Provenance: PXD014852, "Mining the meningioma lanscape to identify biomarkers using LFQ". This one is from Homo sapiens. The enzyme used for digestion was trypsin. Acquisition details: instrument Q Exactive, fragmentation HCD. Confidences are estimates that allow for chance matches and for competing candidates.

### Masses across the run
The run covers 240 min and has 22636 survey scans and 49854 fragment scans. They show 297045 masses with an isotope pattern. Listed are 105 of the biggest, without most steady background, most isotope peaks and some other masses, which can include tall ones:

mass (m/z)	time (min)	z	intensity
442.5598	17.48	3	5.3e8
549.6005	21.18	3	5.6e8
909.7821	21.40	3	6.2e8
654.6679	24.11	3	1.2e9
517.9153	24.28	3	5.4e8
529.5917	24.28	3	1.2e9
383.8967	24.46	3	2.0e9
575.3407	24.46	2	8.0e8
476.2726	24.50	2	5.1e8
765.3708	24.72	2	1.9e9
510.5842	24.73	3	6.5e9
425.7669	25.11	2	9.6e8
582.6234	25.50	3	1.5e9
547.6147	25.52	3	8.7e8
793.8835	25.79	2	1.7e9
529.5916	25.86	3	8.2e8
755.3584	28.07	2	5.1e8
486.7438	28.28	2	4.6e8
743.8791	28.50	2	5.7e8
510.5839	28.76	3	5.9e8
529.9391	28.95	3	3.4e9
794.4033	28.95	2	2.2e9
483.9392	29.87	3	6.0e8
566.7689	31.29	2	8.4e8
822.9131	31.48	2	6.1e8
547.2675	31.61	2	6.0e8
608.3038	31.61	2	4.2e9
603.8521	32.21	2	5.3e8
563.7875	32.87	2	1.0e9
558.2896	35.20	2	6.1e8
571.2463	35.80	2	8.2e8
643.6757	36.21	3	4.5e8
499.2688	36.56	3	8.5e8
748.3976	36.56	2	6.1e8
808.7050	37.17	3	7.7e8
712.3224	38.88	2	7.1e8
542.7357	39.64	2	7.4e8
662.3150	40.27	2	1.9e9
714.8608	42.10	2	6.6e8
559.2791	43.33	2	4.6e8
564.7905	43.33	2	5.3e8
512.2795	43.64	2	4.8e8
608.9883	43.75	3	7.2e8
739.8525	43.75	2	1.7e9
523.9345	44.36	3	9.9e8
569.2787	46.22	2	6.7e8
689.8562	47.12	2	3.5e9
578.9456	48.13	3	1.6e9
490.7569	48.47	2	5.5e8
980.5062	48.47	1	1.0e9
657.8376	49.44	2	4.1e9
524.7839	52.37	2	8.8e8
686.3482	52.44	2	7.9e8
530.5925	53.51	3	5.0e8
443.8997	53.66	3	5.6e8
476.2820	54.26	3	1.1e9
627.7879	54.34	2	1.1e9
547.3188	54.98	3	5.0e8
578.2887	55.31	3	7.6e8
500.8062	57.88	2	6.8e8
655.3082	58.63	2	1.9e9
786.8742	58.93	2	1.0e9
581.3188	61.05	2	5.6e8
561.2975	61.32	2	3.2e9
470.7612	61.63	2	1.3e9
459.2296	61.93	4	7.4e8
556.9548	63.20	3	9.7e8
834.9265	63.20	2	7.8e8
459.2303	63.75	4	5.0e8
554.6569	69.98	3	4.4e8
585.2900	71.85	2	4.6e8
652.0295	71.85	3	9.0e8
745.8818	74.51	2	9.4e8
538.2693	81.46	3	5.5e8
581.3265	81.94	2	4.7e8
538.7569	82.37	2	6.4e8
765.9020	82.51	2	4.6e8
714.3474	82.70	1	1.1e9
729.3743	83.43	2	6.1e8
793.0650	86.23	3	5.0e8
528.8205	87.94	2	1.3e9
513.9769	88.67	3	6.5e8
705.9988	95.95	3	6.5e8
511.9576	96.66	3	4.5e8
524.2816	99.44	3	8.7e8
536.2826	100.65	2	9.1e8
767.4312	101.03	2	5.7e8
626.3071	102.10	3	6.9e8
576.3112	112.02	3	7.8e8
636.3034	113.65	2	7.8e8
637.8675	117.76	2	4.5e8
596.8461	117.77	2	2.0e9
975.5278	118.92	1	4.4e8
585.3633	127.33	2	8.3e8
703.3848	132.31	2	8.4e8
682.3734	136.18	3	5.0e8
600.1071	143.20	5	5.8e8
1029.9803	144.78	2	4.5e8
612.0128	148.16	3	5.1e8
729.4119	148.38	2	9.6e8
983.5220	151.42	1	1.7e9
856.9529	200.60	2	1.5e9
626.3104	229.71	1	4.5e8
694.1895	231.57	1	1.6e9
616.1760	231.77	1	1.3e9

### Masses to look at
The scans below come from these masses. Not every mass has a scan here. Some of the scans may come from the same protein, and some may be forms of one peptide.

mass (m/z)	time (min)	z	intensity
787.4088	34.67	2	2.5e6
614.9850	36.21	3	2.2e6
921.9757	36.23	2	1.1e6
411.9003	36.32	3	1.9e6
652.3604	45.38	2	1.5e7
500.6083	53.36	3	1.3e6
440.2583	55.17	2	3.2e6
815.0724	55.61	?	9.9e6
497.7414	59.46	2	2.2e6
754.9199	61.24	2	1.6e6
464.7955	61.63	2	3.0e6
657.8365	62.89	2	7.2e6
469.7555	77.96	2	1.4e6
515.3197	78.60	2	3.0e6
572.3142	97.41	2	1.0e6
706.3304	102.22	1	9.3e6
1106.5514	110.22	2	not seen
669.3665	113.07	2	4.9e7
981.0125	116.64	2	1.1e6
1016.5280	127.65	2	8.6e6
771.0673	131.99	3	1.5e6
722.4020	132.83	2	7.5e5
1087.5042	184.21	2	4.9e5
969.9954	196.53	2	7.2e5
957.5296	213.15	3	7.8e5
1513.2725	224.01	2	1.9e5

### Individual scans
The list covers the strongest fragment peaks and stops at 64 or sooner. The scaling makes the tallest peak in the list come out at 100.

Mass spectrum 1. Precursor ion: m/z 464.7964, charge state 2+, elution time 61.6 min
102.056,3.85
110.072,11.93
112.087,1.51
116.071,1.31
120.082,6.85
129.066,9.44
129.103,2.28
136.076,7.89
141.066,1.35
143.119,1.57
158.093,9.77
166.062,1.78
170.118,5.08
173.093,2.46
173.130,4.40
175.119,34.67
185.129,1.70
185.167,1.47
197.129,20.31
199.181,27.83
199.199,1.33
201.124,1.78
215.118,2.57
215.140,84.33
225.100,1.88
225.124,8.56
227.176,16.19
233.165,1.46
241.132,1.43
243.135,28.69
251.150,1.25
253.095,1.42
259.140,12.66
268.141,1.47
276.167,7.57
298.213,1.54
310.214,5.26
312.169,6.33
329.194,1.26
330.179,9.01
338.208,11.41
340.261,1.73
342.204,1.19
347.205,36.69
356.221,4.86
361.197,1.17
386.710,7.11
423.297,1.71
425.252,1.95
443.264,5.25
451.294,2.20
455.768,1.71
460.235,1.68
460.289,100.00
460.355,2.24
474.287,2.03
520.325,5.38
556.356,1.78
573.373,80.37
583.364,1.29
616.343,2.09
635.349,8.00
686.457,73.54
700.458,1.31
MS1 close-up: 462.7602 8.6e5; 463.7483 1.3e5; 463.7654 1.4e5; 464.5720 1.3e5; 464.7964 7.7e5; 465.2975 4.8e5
ID: EIIILATR
Match probability: 99%
Fragment annotation: y1 175.119, y2 276.167, y3 347.205, y4 460.289, y5 573.373, y6 686.457, b2 243.135, b3 356.221, y1-NH3 158.093, y2-NH3 259.140, y3-H2O 329.194, y3-NH3 330.179, y4-NH3 443.264, b2-H2O 225.124, b3-H2O 338.208, b4-H2O 451.294, a1 102.056, a2 215.140, AT internal 173.093, LA internal 185.129, II-CO internal 199.181, II internal 227.176, ILA internal 298.213, III internal 340.261, immonium R-NH3 112.087

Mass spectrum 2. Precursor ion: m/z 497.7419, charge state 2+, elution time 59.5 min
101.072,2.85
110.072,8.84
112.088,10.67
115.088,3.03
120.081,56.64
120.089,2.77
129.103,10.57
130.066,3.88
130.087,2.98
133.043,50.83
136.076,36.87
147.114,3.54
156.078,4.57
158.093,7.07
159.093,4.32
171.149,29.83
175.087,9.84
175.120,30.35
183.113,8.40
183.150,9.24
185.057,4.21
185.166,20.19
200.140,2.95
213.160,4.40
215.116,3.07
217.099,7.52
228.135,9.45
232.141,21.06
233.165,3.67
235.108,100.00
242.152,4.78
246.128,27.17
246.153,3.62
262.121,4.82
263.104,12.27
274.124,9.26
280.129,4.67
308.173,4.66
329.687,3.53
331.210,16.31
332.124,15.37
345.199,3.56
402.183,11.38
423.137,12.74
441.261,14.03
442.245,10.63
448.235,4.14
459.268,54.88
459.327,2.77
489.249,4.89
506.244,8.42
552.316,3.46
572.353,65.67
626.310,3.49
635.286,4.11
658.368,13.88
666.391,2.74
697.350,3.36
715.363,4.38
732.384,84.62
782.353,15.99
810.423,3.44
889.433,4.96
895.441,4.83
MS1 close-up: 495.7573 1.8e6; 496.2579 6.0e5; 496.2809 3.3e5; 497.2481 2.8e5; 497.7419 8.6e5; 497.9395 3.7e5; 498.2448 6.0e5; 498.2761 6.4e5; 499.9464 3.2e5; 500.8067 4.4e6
ID: DFC[Carbamidomethyl]IQVGR
Match probability: 99%
Fragment annotation: y1 175.120, y2 232.141, y3 331.210, y4 459.268, y5 572.353, y6 732.384, b2 263.104, b3 423.137, y1-NH3 158.093, y2-NH3 215.116, y4-H2O 441.261, y4-NH3 442.245, y6-NH3 715.363, a2 235.108, QV-CO internal 200.140, QV internal 228.135, IQ internal 242.152, C[Carbamidomethyl]I-CO internal 246.128, C[Carbamidomethyl]I internal 274.124, C[Carbamidomethyl]IQ internal 402.183, immonium Q 101.072, immonium R-NH3 112.088, immonium F 120.081, immonium C(cam) 133.043

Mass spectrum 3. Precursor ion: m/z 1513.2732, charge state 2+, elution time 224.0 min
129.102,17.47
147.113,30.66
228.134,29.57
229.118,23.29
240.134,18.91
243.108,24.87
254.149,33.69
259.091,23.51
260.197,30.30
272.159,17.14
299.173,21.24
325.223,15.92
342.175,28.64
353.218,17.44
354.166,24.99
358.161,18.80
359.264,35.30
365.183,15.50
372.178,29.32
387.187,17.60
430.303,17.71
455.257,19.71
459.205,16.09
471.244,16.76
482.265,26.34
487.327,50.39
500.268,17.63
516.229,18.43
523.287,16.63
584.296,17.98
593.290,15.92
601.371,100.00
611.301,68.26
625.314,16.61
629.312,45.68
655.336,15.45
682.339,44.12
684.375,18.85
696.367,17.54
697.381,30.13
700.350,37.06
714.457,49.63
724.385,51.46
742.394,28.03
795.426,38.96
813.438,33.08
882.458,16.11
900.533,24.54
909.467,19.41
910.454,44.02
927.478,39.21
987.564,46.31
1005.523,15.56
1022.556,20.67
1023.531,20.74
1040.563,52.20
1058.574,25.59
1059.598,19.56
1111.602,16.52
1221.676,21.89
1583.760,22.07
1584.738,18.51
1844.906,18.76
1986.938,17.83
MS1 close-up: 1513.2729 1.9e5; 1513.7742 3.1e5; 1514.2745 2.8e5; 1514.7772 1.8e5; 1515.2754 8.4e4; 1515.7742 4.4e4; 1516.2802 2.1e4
ID: LGTVEELANLAAFLC[Carbamidomethyl]SDYASWINGAVIK
Match probability: 99%
Fragment annotation: y1 147.113, y2 260.197, y3 359.264, y4 430.303, y5 487.327, y6 601.371, y7 714.457, y8 900.533, y9 987.564, y11 1221.676, y14 1583.760, b3 272.159, b5 500.268, b6 629.312, b7 742.394, b8 813.438, b9 927.478, b10 1040.563, b11 1111.602, y1-H2O 129.102, b3-H2O 254.149, b4-H2O 353.218, b5-H2O 482.265, b6-H2O 611.301, b7-H2O 724.385, b8-H2O 795.426, b9-H2O 909.467, b9-NH3 910.454, b10-H2O 1022.556, b10-NH3 1023.531, NL internal 228.134, VE internal 229.118, NGA internal 243.108, EE internal 259.091, LAN internal 299.173, NGAV internal 342.175, EEL-H2O internal 354.166, VEE internal 358.161, EEL internal 372.178, GTVE internal 387.187, VEEL internal 471.244

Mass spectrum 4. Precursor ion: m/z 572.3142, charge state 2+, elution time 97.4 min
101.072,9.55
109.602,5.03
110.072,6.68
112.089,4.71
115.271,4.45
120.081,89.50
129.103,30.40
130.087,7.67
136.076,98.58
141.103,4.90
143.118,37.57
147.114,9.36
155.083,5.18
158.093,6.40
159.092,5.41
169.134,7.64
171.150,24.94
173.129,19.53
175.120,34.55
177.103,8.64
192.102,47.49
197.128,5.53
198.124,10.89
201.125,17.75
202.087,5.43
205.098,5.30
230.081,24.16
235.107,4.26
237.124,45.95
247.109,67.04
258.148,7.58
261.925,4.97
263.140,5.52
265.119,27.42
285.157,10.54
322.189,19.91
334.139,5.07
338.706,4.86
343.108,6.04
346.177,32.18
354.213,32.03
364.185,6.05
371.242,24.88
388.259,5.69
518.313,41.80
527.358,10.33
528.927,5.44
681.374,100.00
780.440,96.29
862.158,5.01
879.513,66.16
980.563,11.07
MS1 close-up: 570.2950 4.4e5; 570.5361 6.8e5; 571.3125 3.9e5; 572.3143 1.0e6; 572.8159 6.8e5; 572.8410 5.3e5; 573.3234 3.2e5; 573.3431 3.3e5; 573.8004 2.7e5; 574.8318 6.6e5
ID: YTVVYFPVR
Match probability: 99%
Fragment annotation: y1 175.120, y3 371.242, y4 518.313, y5 681.374, y6 780.440, y7 879.513, y8 980.563, b2 265.119, b3 364.185, y1-NH3 158.093, y3-NH3 354.213, b2-H2O 247.109, b3-H2O 346.177, a2 237.124, PV-CO internal 169.134, TV-CO internal 173.129, PV internal 197.128, TV internal 201.125, VY internal 263.140, immonium R-NH3 112.089, immonium F 120.081, immonium Y 136.076

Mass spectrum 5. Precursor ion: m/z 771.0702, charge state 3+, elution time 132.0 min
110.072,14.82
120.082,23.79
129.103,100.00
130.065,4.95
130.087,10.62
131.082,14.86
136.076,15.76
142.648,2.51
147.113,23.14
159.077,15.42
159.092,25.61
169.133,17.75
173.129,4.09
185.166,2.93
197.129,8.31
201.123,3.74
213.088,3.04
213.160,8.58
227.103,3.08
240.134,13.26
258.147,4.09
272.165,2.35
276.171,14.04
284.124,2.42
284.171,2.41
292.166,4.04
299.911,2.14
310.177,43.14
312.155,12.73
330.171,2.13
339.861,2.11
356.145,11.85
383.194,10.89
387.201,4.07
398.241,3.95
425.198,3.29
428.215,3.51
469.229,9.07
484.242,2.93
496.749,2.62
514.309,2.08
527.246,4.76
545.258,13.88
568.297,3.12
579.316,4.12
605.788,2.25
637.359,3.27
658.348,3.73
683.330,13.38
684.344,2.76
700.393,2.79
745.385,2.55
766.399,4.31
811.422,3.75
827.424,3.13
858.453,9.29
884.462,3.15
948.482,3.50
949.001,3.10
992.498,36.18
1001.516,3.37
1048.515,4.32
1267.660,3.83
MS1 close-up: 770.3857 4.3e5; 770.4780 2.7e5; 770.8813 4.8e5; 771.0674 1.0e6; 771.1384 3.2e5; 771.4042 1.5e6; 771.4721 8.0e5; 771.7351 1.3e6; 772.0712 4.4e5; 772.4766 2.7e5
ID: SAEKEISLWFKPEELVDYK
Match probability: 99%
Fragment annotation: y1 147.113, y2 310.177, y3 425.198, y5 637.359, y6 766.399, y8 992.498, y8^2 496.749, y10 1267.660, y13^2 827.424, y15^2 948.482, b2 159.077, b5 545.258, b6 658.348, b7 745.385, b8 858.453, b17^2 1001.516, y1-H2O 129.103, y1-NH3 130.087, y2-H2O 292.166, b5-H2O 527.246, a2 131.082, IS-CO internal 173.129, LV-CO internal 185.166, IS internal 201.123, LV internal 213.160, PE internal 227.103, EK-H2O internal 240.134, EK internal 258.147, FK internal 276.171, PEE internal 356.145, SLW internal 387.201, PEEL internal 469.229, KPEE internal 484.242, PEELV internal 568.297, PEELVD internal 683.330, immonium F 120.082, immonium Y 136.076, immonium W 159.092

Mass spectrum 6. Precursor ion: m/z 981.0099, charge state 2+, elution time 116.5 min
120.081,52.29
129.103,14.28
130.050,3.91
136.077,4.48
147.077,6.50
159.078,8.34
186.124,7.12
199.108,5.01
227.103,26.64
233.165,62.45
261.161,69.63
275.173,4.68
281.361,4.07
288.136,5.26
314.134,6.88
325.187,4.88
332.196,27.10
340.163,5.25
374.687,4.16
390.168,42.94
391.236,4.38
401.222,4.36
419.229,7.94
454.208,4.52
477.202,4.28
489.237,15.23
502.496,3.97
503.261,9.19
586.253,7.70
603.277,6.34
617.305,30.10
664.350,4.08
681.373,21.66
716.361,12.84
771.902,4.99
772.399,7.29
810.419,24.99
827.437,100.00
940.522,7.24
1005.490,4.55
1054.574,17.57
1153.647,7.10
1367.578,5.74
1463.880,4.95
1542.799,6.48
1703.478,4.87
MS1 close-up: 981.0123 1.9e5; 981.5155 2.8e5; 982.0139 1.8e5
ID: FLASPEYVNLPINGNGKQ
Match probability: 99%
Fragment annotation: y1 147.077, y2 275.173, y5 503.261, y6 617.305, y8 827.437, y9 940.522, y10 1054.574, y11 1153.647, y14 1542.799, y14^2 771.902, b2 261.161, b3 332.196, b4 419.229, y1-NH3 130.050, y8-NH3 810.419, b4-H2O 401.222, a2 233.165, a4 391.236, AS internal 159.078, GK internal 186.124, PE-CO internal 199.108, PE internal 227.103, SPE internal 314.134, NLP internal 325.187, PEY internal 390.168, SPEY internal 477.202, PEYV internal 489.237, PEYVN internal 603.277, PEYVNL internal 716.361, immonium F 120.081, immonium Y 136.077, y14^2 isotope 772.399

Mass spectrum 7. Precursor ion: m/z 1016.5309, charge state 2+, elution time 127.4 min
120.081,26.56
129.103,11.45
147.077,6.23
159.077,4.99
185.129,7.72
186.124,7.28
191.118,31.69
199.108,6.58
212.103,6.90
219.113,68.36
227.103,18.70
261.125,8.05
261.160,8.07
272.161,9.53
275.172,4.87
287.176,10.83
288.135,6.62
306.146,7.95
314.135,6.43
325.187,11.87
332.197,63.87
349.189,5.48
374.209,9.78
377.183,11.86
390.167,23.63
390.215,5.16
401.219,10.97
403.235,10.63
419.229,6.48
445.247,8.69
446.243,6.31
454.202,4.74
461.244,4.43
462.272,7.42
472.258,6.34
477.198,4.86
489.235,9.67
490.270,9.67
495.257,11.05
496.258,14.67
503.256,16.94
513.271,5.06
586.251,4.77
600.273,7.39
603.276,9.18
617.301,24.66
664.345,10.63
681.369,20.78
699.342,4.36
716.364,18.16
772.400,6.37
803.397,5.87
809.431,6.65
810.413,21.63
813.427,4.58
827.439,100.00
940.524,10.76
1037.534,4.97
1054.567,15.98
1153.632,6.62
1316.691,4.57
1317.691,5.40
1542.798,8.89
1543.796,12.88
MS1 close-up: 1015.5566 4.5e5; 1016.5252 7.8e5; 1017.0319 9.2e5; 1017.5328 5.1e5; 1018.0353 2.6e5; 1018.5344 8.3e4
Compared with scan 6, the neutral mass is about 71.04 Da heavier. Recurring here: scan 6's y2, y5, y6, y8, y9, y10, y11 and y14. Moved by the same mass: that scan's b2 to 332.197 (b3 here), b3 to 403.235 (b4 here), b4 to 490.270 (b5 here).
ID: AFLASPEYVNLPINGNGKQ
Match probability: 98%
Fragment annotation: y1 147.077, y2 275.172, y5 503.256, y6 617.301, y8 827.439, y9 940.524, y10 1054.567, y11 1153.632, y12 1316.691, y14 1542.798, b2 219.113, b3 332.197, b4 403.235, b5 490.270, b7 716.364, y6-NH3 600.273, y8-NH3 810.413, y10-NH3 1037.534, b5-H2O 472.258, a2 191.118, a5 462.272, AS internal 159.077, LA internal 185.129, GK internal 186.124, PE-CO internal 199.108, PE internal 227.103, FL internal 261.160, LAS internal 272.161, SPE internal 314.135, NLP internal 325.187, YVN internal 377.183, PEY internal 390.167, FLAS internal 419.229, SPEY internal 477.198, PEYV internal 489.235, PEYVN internal 603.276, immonium F 120.081, y12 isotope 1317.691, y14 isotope 1543.796

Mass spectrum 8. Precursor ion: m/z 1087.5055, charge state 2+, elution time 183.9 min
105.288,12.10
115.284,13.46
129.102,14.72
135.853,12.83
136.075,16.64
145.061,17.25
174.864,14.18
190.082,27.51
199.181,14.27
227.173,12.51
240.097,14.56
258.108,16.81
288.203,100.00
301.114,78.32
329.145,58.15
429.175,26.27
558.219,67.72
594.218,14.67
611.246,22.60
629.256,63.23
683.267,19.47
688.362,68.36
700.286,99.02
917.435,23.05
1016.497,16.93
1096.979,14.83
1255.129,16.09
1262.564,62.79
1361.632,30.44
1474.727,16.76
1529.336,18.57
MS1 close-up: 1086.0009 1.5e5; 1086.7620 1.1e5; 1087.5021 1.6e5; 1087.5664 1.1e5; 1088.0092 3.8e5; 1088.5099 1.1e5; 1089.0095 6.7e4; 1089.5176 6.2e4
ID: [Carbamidomethyl]-DQQEAALVDMVNDGVEDLR
Match probability: 70%
Fragment annotation: y2 288.203, y6 688.362, y8 917.435, y9 1016.497, y11 1262.564, y12 1361.632, y13 1474.727, b2 301.114, b3 429.175, b4 558.219, b5 629.256, b6 700.286, b5-H2O 611.246, b6-NH3 683.267, a1 145.061, QE-H2O internal 240.097, QE internal 258.108, QEA internal 329.145

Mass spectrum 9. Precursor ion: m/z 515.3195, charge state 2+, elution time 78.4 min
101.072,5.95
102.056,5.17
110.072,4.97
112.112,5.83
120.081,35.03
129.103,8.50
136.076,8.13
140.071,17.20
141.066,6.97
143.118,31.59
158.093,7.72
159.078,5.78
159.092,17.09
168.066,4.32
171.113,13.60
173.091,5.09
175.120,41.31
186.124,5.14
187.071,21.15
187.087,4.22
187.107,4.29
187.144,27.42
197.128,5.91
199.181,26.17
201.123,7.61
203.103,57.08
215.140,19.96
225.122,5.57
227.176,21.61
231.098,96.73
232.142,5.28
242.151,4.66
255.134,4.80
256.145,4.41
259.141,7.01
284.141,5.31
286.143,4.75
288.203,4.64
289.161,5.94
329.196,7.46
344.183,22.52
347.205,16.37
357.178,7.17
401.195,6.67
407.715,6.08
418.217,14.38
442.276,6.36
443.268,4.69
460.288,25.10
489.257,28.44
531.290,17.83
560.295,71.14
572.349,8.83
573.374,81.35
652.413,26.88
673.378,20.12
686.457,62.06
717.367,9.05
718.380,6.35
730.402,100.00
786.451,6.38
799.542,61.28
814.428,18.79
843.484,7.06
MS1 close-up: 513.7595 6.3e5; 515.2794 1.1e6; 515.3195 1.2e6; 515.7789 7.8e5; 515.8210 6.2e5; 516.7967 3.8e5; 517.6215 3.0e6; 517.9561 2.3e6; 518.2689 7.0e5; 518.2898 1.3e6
Relative to scan 1, the neutral mass is about 101.05 Da heavier. Shared peaks include that scan's y1, y3, y4, y5 and y6. Shifted by that mass: scan 1's b2 to 344.183 (b3 here).
ID: TEIIILATR
Match probability: 99%
Fragment annotation: y1 175.120, y3 347.205, y4 460.288, y5 573.374, y6 686.457, y7 799.542, b2 231.098, b3 344.183, y1-NH3 158.093, y2-NH3 259.141, y3-H2O 329.196, y4-H2O 442.276, y4-NH3 443.268, a2 203.103, AT internal 173.091, II-CO internal 199.181, II internal 227.176, immonium E 102.056

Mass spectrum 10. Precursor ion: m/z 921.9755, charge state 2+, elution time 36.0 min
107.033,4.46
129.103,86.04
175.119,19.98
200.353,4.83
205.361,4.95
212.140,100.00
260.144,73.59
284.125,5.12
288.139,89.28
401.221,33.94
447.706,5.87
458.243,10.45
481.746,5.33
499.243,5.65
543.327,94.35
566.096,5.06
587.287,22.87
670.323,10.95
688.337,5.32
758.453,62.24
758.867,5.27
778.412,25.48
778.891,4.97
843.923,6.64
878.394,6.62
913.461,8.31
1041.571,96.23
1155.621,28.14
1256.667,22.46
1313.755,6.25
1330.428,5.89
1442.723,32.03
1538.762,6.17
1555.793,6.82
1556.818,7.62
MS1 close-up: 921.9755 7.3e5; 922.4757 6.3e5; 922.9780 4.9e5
ID: [Carbamidomethyl]-VMLGETNPADSKPGTIR
Match probability: 85%
Fragment annotation: y1 175.119, y5 543.327, y7 758.453, y10 1041.571, y11 1155.621, y12 1256.667, y14 1442.723, y15 1555.793, y15^2 778.412, y16^2 843.923, b2 288.139, b3 401.221, b4 458.243, b5 587.287, b6 688.337, y15-NH3 1538.762, b6-H2O 670.323, a1 129.103, a2 260.144, precursor-NH3^2 913.461, PAD internal 284.125

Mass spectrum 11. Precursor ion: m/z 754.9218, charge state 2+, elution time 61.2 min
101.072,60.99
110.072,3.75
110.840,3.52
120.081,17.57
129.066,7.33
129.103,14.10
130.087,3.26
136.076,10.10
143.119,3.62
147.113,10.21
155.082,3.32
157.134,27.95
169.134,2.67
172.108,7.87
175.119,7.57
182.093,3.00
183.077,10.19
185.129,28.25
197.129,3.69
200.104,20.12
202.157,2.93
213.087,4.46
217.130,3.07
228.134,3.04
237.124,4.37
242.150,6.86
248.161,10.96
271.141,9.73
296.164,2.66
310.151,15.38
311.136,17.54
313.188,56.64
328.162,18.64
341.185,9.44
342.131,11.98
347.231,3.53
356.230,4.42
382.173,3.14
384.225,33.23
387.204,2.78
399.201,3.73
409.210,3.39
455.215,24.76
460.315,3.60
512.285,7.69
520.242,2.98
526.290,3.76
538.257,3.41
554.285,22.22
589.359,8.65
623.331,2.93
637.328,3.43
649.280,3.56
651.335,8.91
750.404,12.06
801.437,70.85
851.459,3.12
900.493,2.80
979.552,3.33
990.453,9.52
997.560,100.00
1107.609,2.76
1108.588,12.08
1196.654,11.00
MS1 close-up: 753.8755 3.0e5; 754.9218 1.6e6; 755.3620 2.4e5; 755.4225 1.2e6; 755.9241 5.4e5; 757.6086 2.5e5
ID: ALQAQPVPDELVTK
Match probability: 99%
Fragment annotation: y1 147.113, y2 248.161, y3 347.231, y4 460.315, y5 589.359, y7 801.437, y9 997.560, y11 1196.654, b2 185.129, b3 313.188, b4 384.225, b5 512.285, y1-H2O 129.103, y1-NH3 130.087, y9-H2O 979.552, y10-H2O 1107.609, y10-NH3 1108.588, b3-NH3 296.164, a2 157.134, a4 356.230, PV-CO internal 169.134, QA-CO internal 172.108, PV internal 197.129, QA internal 200.104, PD internal 213.087, LQ internal 242.150, QAQ internal 328.162, PDE internal 342.131, PVPD internal 409.210, PDEL internal 455.215, PDELV internal 554.285, PVPDEL internal 651.335, immonium Q 101.072

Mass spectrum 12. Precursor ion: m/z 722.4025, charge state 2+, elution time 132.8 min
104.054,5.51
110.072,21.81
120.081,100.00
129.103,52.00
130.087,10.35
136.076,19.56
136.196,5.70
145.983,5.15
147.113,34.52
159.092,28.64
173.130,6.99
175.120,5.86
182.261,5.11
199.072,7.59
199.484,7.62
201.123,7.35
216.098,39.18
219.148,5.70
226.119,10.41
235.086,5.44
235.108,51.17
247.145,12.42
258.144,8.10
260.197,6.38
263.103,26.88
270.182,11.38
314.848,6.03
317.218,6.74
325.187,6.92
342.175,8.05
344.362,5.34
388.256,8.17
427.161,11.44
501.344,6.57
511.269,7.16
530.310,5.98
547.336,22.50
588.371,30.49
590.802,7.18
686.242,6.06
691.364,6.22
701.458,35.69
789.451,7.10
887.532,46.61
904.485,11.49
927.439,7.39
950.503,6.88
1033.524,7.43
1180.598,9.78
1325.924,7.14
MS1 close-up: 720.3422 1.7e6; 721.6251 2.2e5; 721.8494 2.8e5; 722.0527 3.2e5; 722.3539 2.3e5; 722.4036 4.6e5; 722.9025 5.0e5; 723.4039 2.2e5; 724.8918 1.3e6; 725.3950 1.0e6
ID: NTNNLWISLAAVK
Match probability: 99%
Fragment annotation: y1 147.113, y3 317.218, y4 388.256, y5 501.344, y6 588.371, y7 701.458, y8 887.532, b2 216.098, y1-H2O 129.103, y1-NH3 130.087, b2-NH3 199.072, b4-NH3 427.161, b11-H2O 1180.598, NNL internal 342.175, immonium W 159.092

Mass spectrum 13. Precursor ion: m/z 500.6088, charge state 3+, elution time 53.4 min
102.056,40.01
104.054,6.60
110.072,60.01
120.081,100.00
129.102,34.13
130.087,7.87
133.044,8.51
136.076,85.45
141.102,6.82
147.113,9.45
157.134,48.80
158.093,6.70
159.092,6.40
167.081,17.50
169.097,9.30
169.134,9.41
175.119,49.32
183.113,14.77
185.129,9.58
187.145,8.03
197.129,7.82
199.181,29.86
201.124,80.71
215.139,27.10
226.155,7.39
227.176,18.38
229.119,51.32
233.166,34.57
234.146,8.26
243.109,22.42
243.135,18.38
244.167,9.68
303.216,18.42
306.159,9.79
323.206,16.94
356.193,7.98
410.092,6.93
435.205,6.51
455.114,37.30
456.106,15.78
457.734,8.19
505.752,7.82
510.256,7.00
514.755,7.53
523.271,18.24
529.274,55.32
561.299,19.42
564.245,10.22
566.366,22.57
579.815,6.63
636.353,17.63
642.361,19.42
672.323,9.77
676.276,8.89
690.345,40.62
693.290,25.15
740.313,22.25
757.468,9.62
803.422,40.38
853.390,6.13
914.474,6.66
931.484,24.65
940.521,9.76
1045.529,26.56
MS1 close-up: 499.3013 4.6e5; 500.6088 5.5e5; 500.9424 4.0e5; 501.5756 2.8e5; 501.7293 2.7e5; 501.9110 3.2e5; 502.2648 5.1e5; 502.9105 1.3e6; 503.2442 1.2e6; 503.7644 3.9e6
ID: VELLNQLEEEKR
Match probability: 99%
Fragment annotation: y1 175.119, y2 303.216, y4 561.299, y5 690.345, y6 803.422, y7 931.484, y8 1045.529, y8^2 523.271, y9^2 579.815, y10^2 636.353, b2 229.119, y1-NH3 158.093, y5-H2O 672.323, y7-NH3 914.474, y7-NH3^2 457.734, y8-NH3^2 514.755, a2 201.124, LNQ internal 356.193, immonium E 102.056

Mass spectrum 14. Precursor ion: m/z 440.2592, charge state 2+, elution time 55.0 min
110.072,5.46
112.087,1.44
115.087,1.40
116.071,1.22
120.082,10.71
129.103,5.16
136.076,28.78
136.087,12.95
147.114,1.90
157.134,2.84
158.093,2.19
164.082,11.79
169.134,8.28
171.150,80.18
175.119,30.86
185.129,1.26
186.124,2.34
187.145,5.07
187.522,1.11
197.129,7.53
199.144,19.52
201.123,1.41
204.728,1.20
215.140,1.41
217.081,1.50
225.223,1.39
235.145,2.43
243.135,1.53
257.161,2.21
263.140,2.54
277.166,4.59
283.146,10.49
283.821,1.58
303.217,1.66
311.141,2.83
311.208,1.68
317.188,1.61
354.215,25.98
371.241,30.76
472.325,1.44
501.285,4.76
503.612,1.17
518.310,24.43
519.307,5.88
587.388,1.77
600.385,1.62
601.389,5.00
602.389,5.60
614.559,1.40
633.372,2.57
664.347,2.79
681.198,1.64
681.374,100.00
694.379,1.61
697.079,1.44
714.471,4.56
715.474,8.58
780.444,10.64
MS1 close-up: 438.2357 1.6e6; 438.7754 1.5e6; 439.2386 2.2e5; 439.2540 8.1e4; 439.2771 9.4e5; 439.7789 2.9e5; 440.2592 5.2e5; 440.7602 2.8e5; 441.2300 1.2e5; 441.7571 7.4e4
Compared with scan 4, the neutral mass is about 264.11 Da lighter. Shared peaks include that scan's y1, y3, y4, y5 and y6.
ID: VVYFPVR
Match probability: 99%
Fragment annotation: y1 175.119, y3 371.241, y4 518.310, y5 681.374, y6 780.444, b2 199.144, y1-NH3 158.093, y2-NH3 257.161, y3-NH3 354.215, y4-NH3 501.285, y5-NH3 664.347, a2 171.150, PV-CO internal 169.134, PV internal 197.129, VY-CO internal 235.145, VY internal 263.140, YF-CO internal 283.146, YF internal 311.141, immonium R-NH3 112.087, immonium F 120.082, immonium Y 136.076

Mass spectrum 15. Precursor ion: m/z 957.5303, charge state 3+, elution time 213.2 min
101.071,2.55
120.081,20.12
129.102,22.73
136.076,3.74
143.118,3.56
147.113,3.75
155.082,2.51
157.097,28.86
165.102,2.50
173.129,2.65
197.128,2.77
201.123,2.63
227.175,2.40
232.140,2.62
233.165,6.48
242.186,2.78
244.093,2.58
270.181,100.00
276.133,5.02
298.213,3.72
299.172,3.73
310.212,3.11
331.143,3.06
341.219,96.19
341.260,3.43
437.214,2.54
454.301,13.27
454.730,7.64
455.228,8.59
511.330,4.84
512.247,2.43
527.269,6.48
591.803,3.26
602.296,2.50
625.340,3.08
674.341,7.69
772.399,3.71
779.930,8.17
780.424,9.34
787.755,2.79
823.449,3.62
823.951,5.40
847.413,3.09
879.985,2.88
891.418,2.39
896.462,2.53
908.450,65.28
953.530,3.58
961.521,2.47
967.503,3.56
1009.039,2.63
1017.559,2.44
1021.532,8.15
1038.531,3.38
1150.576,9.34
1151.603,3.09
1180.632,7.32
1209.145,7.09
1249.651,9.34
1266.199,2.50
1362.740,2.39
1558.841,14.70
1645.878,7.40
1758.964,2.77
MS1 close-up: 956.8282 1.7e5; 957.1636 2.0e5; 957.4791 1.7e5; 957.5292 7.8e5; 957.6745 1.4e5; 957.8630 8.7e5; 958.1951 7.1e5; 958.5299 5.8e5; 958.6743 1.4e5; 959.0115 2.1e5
ID: [Carbamyl]-IIALGPTGAQFLSPVIVEIPHFASHGR
Match probability: 90%
Fragment annotation: y2 232.140, y5 527.269, y6 674.341, y8 908.450, y8^2 454.730, y9 1021.532, y10 1150.576, y11 1249.651, y12 1362.740, y14 1558.841, y14^2 779.930, y15 1645.878, y15^2 823.449, y16 1758.964, y16^2 879.985, y17^2 953.530, y18^2 1017.559, y22^2 1180.632, y23^2 1209.145, b1 157.097, b2 270.181, b3 341.219, b4 454.301, b5 511.330, y8-NH3 891.418, y18-NH3^2 1009.039, a1 129.102, a2 242.186, GP internal 155.082, LS-CO internal 173.129, PV internal 197.128, LS internal 201.123, QF internal 276.133, IAL internal 298.213, PVI internal 310.212, PTGAQ internal 455.228, PTGAQF internal 602.296, immonium Q 101.071, immonium F 120.081, y15^2 isotope 823.951

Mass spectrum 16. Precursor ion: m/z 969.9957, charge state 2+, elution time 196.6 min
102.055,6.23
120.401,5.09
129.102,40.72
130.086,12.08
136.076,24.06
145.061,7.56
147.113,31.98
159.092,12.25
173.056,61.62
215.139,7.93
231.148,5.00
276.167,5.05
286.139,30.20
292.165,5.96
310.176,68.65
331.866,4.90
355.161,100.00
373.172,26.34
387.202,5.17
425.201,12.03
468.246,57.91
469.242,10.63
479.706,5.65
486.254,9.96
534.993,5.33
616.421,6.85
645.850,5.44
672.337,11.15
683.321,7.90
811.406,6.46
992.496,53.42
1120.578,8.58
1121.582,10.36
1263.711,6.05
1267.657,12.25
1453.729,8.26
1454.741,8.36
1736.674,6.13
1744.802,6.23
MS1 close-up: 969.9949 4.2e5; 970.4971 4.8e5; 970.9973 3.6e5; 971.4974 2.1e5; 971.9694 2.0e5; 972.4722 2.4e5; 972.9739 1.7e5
Relative to scan 5, the neutral mass is about 372.21 Da lighter. The peaks in common include that scan's y1, y2, y3, y8 and y10. Moved by the same mass: scan 5's b6 to 286.139 (b2 here), b7 to 373.172 (b3 here), b8 to 486.254 (b4 here).
ID: [Carbamyl]-EISLWFKPEELVDYK
Match probability: 90%
Fragment annotation: y1 147.113, y2 310.176, y3 425.201, y8 992.496, y9 1120.578, y10 1267.657, y11 1453.729, b1 173.056, b2 286.139, b3 373.172, b4 486.254, b5 672.337, y1-H2O 129.102, y1-NH3 130.086, y2-H2O 292.165, b3-H2O 355.161, b4-H2O 468.246, a1 145.061, SLW internal 387.202, PEELVD internal 683.321, immonium E 102.055, immonium Y 136.076, immonium W 159.092, y9 isotope 1121.582, y11 isotope 1454.741

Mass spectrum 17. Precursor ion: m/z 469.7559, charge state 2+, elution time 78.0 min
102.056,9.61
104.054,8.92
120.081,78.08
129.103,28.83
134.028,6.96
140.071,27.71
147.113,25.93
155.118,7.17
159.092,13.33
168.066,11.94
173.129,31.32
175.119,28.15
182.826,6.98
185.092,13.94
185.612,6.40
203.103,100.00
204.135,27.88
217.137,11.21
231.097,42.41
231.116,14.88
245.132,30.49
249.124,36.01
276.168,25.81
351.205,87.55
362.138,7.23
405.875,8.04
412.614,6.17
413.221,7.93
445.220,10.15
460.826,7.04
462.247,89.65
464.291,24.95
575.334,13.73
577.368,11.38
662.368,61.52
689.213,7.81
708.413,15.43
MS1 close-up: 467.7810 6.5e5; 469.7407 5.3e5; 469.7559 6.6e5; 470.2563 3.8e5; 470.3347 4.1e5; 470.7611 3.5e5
ID: TEMLIFGK
Match probability: 99%
Fragment annotation: y1 147.113, y2 204.135, y3 351.205, y4 464.291, y5 577.368, y6 708.413, b2 231.097, b3 362.138, y1-H2O 129.103, a2 203.103, ML-CO internal 217.137, ML internal 245.132, immonium E 102.056, immonium M 104.054, immonium F 120.081

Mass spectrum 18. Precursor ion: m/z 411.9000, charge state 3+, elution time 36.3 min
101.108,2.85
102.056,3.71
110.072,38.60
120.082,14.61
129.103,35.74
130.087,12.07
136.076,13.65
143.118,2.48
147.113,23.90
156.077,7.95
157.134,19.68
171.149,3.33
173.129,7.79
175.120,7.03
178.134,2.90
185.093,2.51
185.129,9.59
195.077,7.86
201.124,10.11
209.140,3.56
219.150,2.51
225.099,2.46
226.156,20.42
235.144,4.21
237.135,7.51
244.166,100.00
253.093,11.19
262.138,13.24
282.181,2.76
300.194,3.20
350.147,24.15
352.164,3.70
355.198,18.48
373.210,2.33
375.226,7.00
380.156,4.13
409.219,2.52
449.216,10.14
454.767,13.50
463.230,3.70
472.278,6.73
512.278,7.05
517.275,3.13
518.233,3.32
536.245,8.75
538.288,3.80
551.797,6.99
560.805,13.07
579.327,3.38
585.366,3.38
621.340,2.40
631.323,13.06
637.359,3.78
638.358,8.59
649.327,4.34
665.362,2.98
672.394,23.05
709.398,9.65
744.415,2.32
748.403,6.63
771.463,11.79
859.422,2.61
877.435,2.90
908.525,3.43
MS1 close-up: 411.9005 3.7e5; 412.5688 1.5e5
ID: LPDHVSIVEPK
Match probability: 99%
Fragment annotation: y1 147.113, y2 244.166, y3 373.210, y4 472.278, y5 585.366, y6 672.394, y7 771.463, y8 908.525, y8^2 454.767, y9^2 512.278, y10^2 560.805, b4 463.230, b6 649.327, y1-H2O 129.103, y1-NH3 130.087, y2-H2O 226.156, y3-H2O 355.198, y10-H2O^2 551.797, b6-H2O 631.323, a6 621.340, SI-CO internal 173.129, SI internal 201.124, HV-CO internal 209.140, DH-CO internal 225.099, HV internal 237.135, DH internal 253.093, VSI-H2O internal 282.181, VSI internal 300.194, PDH internal 350.147, DHV internal 352.164, PDHV internal 449.216, PDHVS internal 536.245, immonium K 101.108, immonium E 102.056, immonium H 110.072

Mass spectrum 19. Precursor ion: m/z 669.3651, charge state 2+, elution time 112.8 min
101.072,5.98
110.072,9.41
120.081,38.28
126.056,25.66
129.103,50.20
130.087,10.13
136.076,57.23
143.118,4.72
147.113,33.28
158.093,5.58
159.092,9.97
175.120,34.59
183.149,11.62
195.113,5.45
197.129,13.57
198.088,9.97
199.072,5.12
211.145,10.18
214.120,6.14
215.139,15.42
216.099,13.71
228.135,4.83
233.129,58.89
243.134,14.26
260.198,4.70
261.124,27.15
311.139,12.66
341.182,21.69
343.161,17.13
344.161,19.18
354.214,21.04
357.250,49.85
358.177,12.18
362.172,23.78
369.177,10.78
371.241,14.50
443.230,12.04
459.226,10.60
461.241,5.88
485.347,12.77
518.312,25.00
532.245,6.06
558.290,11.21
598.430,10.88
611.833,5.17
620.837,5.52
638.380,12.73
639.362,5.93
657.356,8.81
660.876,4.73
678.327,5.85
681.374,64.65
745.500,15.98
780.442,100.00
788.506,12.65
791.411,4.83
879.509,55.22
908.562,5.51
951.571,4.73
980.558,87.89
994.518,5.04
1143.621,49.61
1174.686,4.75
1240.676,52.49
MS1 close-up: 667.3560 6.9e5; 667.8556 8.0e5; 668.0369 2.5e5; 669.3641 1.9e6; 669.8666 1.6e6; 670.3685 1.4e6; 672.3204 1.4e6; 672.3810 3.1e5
Relative to scan 4, this peptide measures about 194.10 Da heavier. Shared peaks include scan 4's y1, y3, y4, y5, y6, y7 and y8. Moved by the same mass: scan 4's b2 to 459.226 (b4 here), b3 to 558.290 (b5 here).
ID: PPYTVVYFPVR
Match probability: 99%
Fragment annotation: y1 175.120, y3 371.241, y4 518.312, y5 681.374, y6 780.442, y7 879.509, y8 980.558, y9 1143.621, y10 1240.676, y10^2 620.837, b2 195.113, b3 358.177, b4 459.226, b5 558.290, b6 657.356, y1-NH3 158.093, y3-NH3 354.214, y10-H2O^2 611.833, PV internal 197.129, PY-CO internal 233.129, PY internal 261.124, YF internal 311.139, PYT-H2O internal 344.161, PYT internal 362.172, PYTV internal 461.241, immonium F 120.081, immonium Y 136.076

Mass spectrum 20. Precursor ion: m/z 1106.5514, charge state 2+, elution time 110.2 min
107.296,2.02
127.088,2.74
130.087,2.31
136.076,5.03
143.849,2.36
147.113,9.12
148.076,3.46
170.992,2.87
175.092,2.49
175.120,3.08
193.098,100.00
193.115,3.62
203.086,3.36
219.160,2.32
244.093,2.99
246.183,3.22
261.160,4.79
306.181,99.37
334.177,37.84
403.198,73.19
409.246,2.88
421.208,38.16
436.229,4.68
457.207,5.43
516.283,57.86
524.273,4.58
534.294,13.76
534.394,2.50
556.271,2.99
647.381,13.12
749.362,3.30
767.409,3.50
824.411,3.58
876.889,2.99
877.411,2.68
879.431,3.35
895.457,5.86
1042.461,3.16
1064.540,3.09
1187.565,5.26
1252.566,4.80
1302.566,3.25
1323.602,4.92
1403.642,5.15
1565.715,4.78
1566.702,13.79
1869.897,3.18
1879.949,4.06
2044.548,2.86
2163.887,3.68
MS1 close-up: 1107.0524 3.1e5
ID: [Carbamidomethyl]-YISLIYTNYEAGKDDYVK
Match probability: 75%
Fragment annotation: y1 147.113, y2 246.183, y3 409.246, y4 524.273, y6 767.409, y7 824.411, y8 895.457, y10 1187.565, y13 1565.715, b2 334.177, b3 421.208, b4 534.294, b5 647.381, y1-NH3 130.087, b3-H2O 403.198, b4-H2O 516.283, a1 193.098, a2 306.181, immonium Y 136.076

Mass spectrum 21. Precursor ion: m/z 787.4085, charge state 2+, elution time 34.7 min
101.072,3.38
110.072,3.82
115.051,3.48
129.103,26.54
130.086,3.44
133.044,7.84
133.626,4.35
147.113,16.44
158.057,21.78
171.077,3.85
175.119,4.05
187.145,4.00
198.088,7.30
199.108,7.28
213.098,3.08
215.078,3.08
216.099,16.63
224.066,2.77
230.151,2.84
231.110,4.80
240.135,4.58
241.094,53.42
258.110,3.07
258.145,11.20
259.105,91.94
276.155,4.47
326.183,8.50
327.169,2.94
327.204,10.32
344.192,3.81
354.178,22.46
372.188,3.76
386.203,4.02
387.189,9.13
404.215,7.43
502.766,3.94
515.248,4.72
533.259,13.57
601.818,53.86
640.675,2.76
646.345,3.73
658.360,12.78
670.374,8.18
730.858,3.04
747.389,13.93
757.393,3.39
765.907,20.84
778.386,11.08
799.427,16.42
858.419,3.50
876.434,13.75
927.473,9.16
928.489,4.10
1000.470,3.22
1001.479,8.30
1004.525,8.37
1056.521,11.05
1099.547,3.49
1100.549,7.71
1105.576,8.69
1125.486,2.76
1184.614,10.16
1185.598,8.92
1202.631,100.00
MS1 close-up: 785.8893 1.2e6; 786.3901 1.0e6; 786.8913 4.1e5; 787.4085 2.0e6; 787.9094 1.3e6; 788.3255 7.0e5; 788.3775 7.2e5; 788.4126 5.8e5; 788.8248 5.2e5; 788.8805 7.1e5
ID: [Carbamyl]-NTLPTKETIEQEK
Match probability: 90%
Fragment annotation: y1 147.113, y2 276.155, y3 404.215, y4 533.259, y5 646.345, y6 747.389, y7 876.434, y8 1004.525, y8^2 502.766, y9 1105.576, y10 1202.631, y10^2 601.818, y11^2 658.360, b1 158.057, b2 259.105, b3 372.188, y1-H2O 129.103, y1-NH3 130.086, y2-H2O 258.145, y3-H2O 386.203, y3-NH3 387.189, y4-H2O 515.248, y7-H2O 858.419, y10-H2O 1184.614, y10-NH3 1185.598, b2-H2O 241.094, b3-H2O 354.178, a2 231.110, a3 344.192, PT internal 199.108, TK internal 230.151, EQ internal 258.110, PTK internal 327.204, immonium Q 101.072

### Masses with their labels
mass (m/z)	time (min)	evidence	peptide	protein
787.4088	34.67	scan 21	[Carbamyl]-NTLPTKETIEQEK	TMSB10
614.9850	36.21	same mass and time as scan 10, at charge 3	[Carbamidomethyl]-VMLGETNPADSKPGTIR	NME2 (or a close relative)
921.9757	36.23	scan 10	[Carbamidomethyl]-VMLGETNPADSKPGTIR	NME2 (or a close relative)
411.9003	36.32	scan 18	LPDHVSIVEPK	RPS3
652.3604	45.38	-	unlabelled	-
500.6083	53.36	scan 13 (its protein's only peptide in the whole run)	VELLNQLEEEKR	CLIP1 (rests on one peptide)
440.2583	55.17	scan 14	VVYFPVR	GSTP1
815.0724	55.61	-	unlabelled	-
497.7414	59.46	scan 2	DFC[Carbamidomethyl]IQVGR	NME2 (or a close relative)
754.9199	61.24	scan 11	ALQAQPVPDELVTK	ANK1
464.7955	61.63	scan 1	EIIILATR	RPS3
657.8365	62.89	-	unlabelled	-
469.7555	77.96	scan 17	TEMLIFGK	ECI2
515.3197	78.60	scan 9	TEIIILATR	RPS3
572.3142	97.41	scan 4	YTVVYFPVR	GSTP1
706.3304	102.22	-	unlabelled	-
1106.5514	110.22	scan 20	[Carbamidomethyl]-YISLIYTNYEAGKDDYVK (uncertain)	GSTP1, if the peptide is right
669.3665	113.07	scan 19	PPYTVVYFPVR	GSTP1
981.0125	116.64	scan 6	FLASPEYVNLPINGNGKQ	GSTP1
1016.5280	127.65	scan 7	AFLASPEYVNLPINGNGKQ	GSTP1
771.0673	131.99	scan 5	SAEKEISLWFKPEELVDYK	NME2
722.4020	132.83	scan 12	NTNNLWISLAAVK	UGP2
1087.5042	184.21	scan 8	[Carbamidomethyl]-DQQEAALVDMVNDGVEDLR (uncertain)	GSTP1, if the peptide is right
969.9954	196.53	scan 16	[Carbamyl]-EISLWFKPEELVDYK	NME2
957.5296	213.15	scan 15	[Carbamyl]-IIALGPTGAQFLSPVIVEIPHFASHGR	ANK1
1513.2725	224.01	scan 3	LGTVEELANLAAFLC[Carbamidomethyl]SDYASWINGAVIK	DECR1

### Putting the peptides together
- Scans 1, 9 and 18: 3 peptides of Small ribosomal subunit protein uS3 (RPS3, P23396). These scans cover residues 46-54 and 204-214 of its 243 residues.
- Scans 2, 5, 10 and 16: 4 peptides of Nucleoside diphosphate kinase B (NME2, P22392). These scans cover residues 89-105, 107-114 and 125-143 of its 152 residues. 2 of the peptides could also come from a close relative.
- Scans 4, 6, 7, 14 and 19: 5 peptides of Glutathione S-transferase P (GSTP1, P09211). These scans cover residues 2-12 and 192-210 of its 210 residues. Scans 8 and 20 may belong here too.
- Scans 11 and 15: 2 peptides of Ankyrin-1 (ANK1, P16157). These scans cover residues 975-1001 and 1107-1120 of its 1881 residues.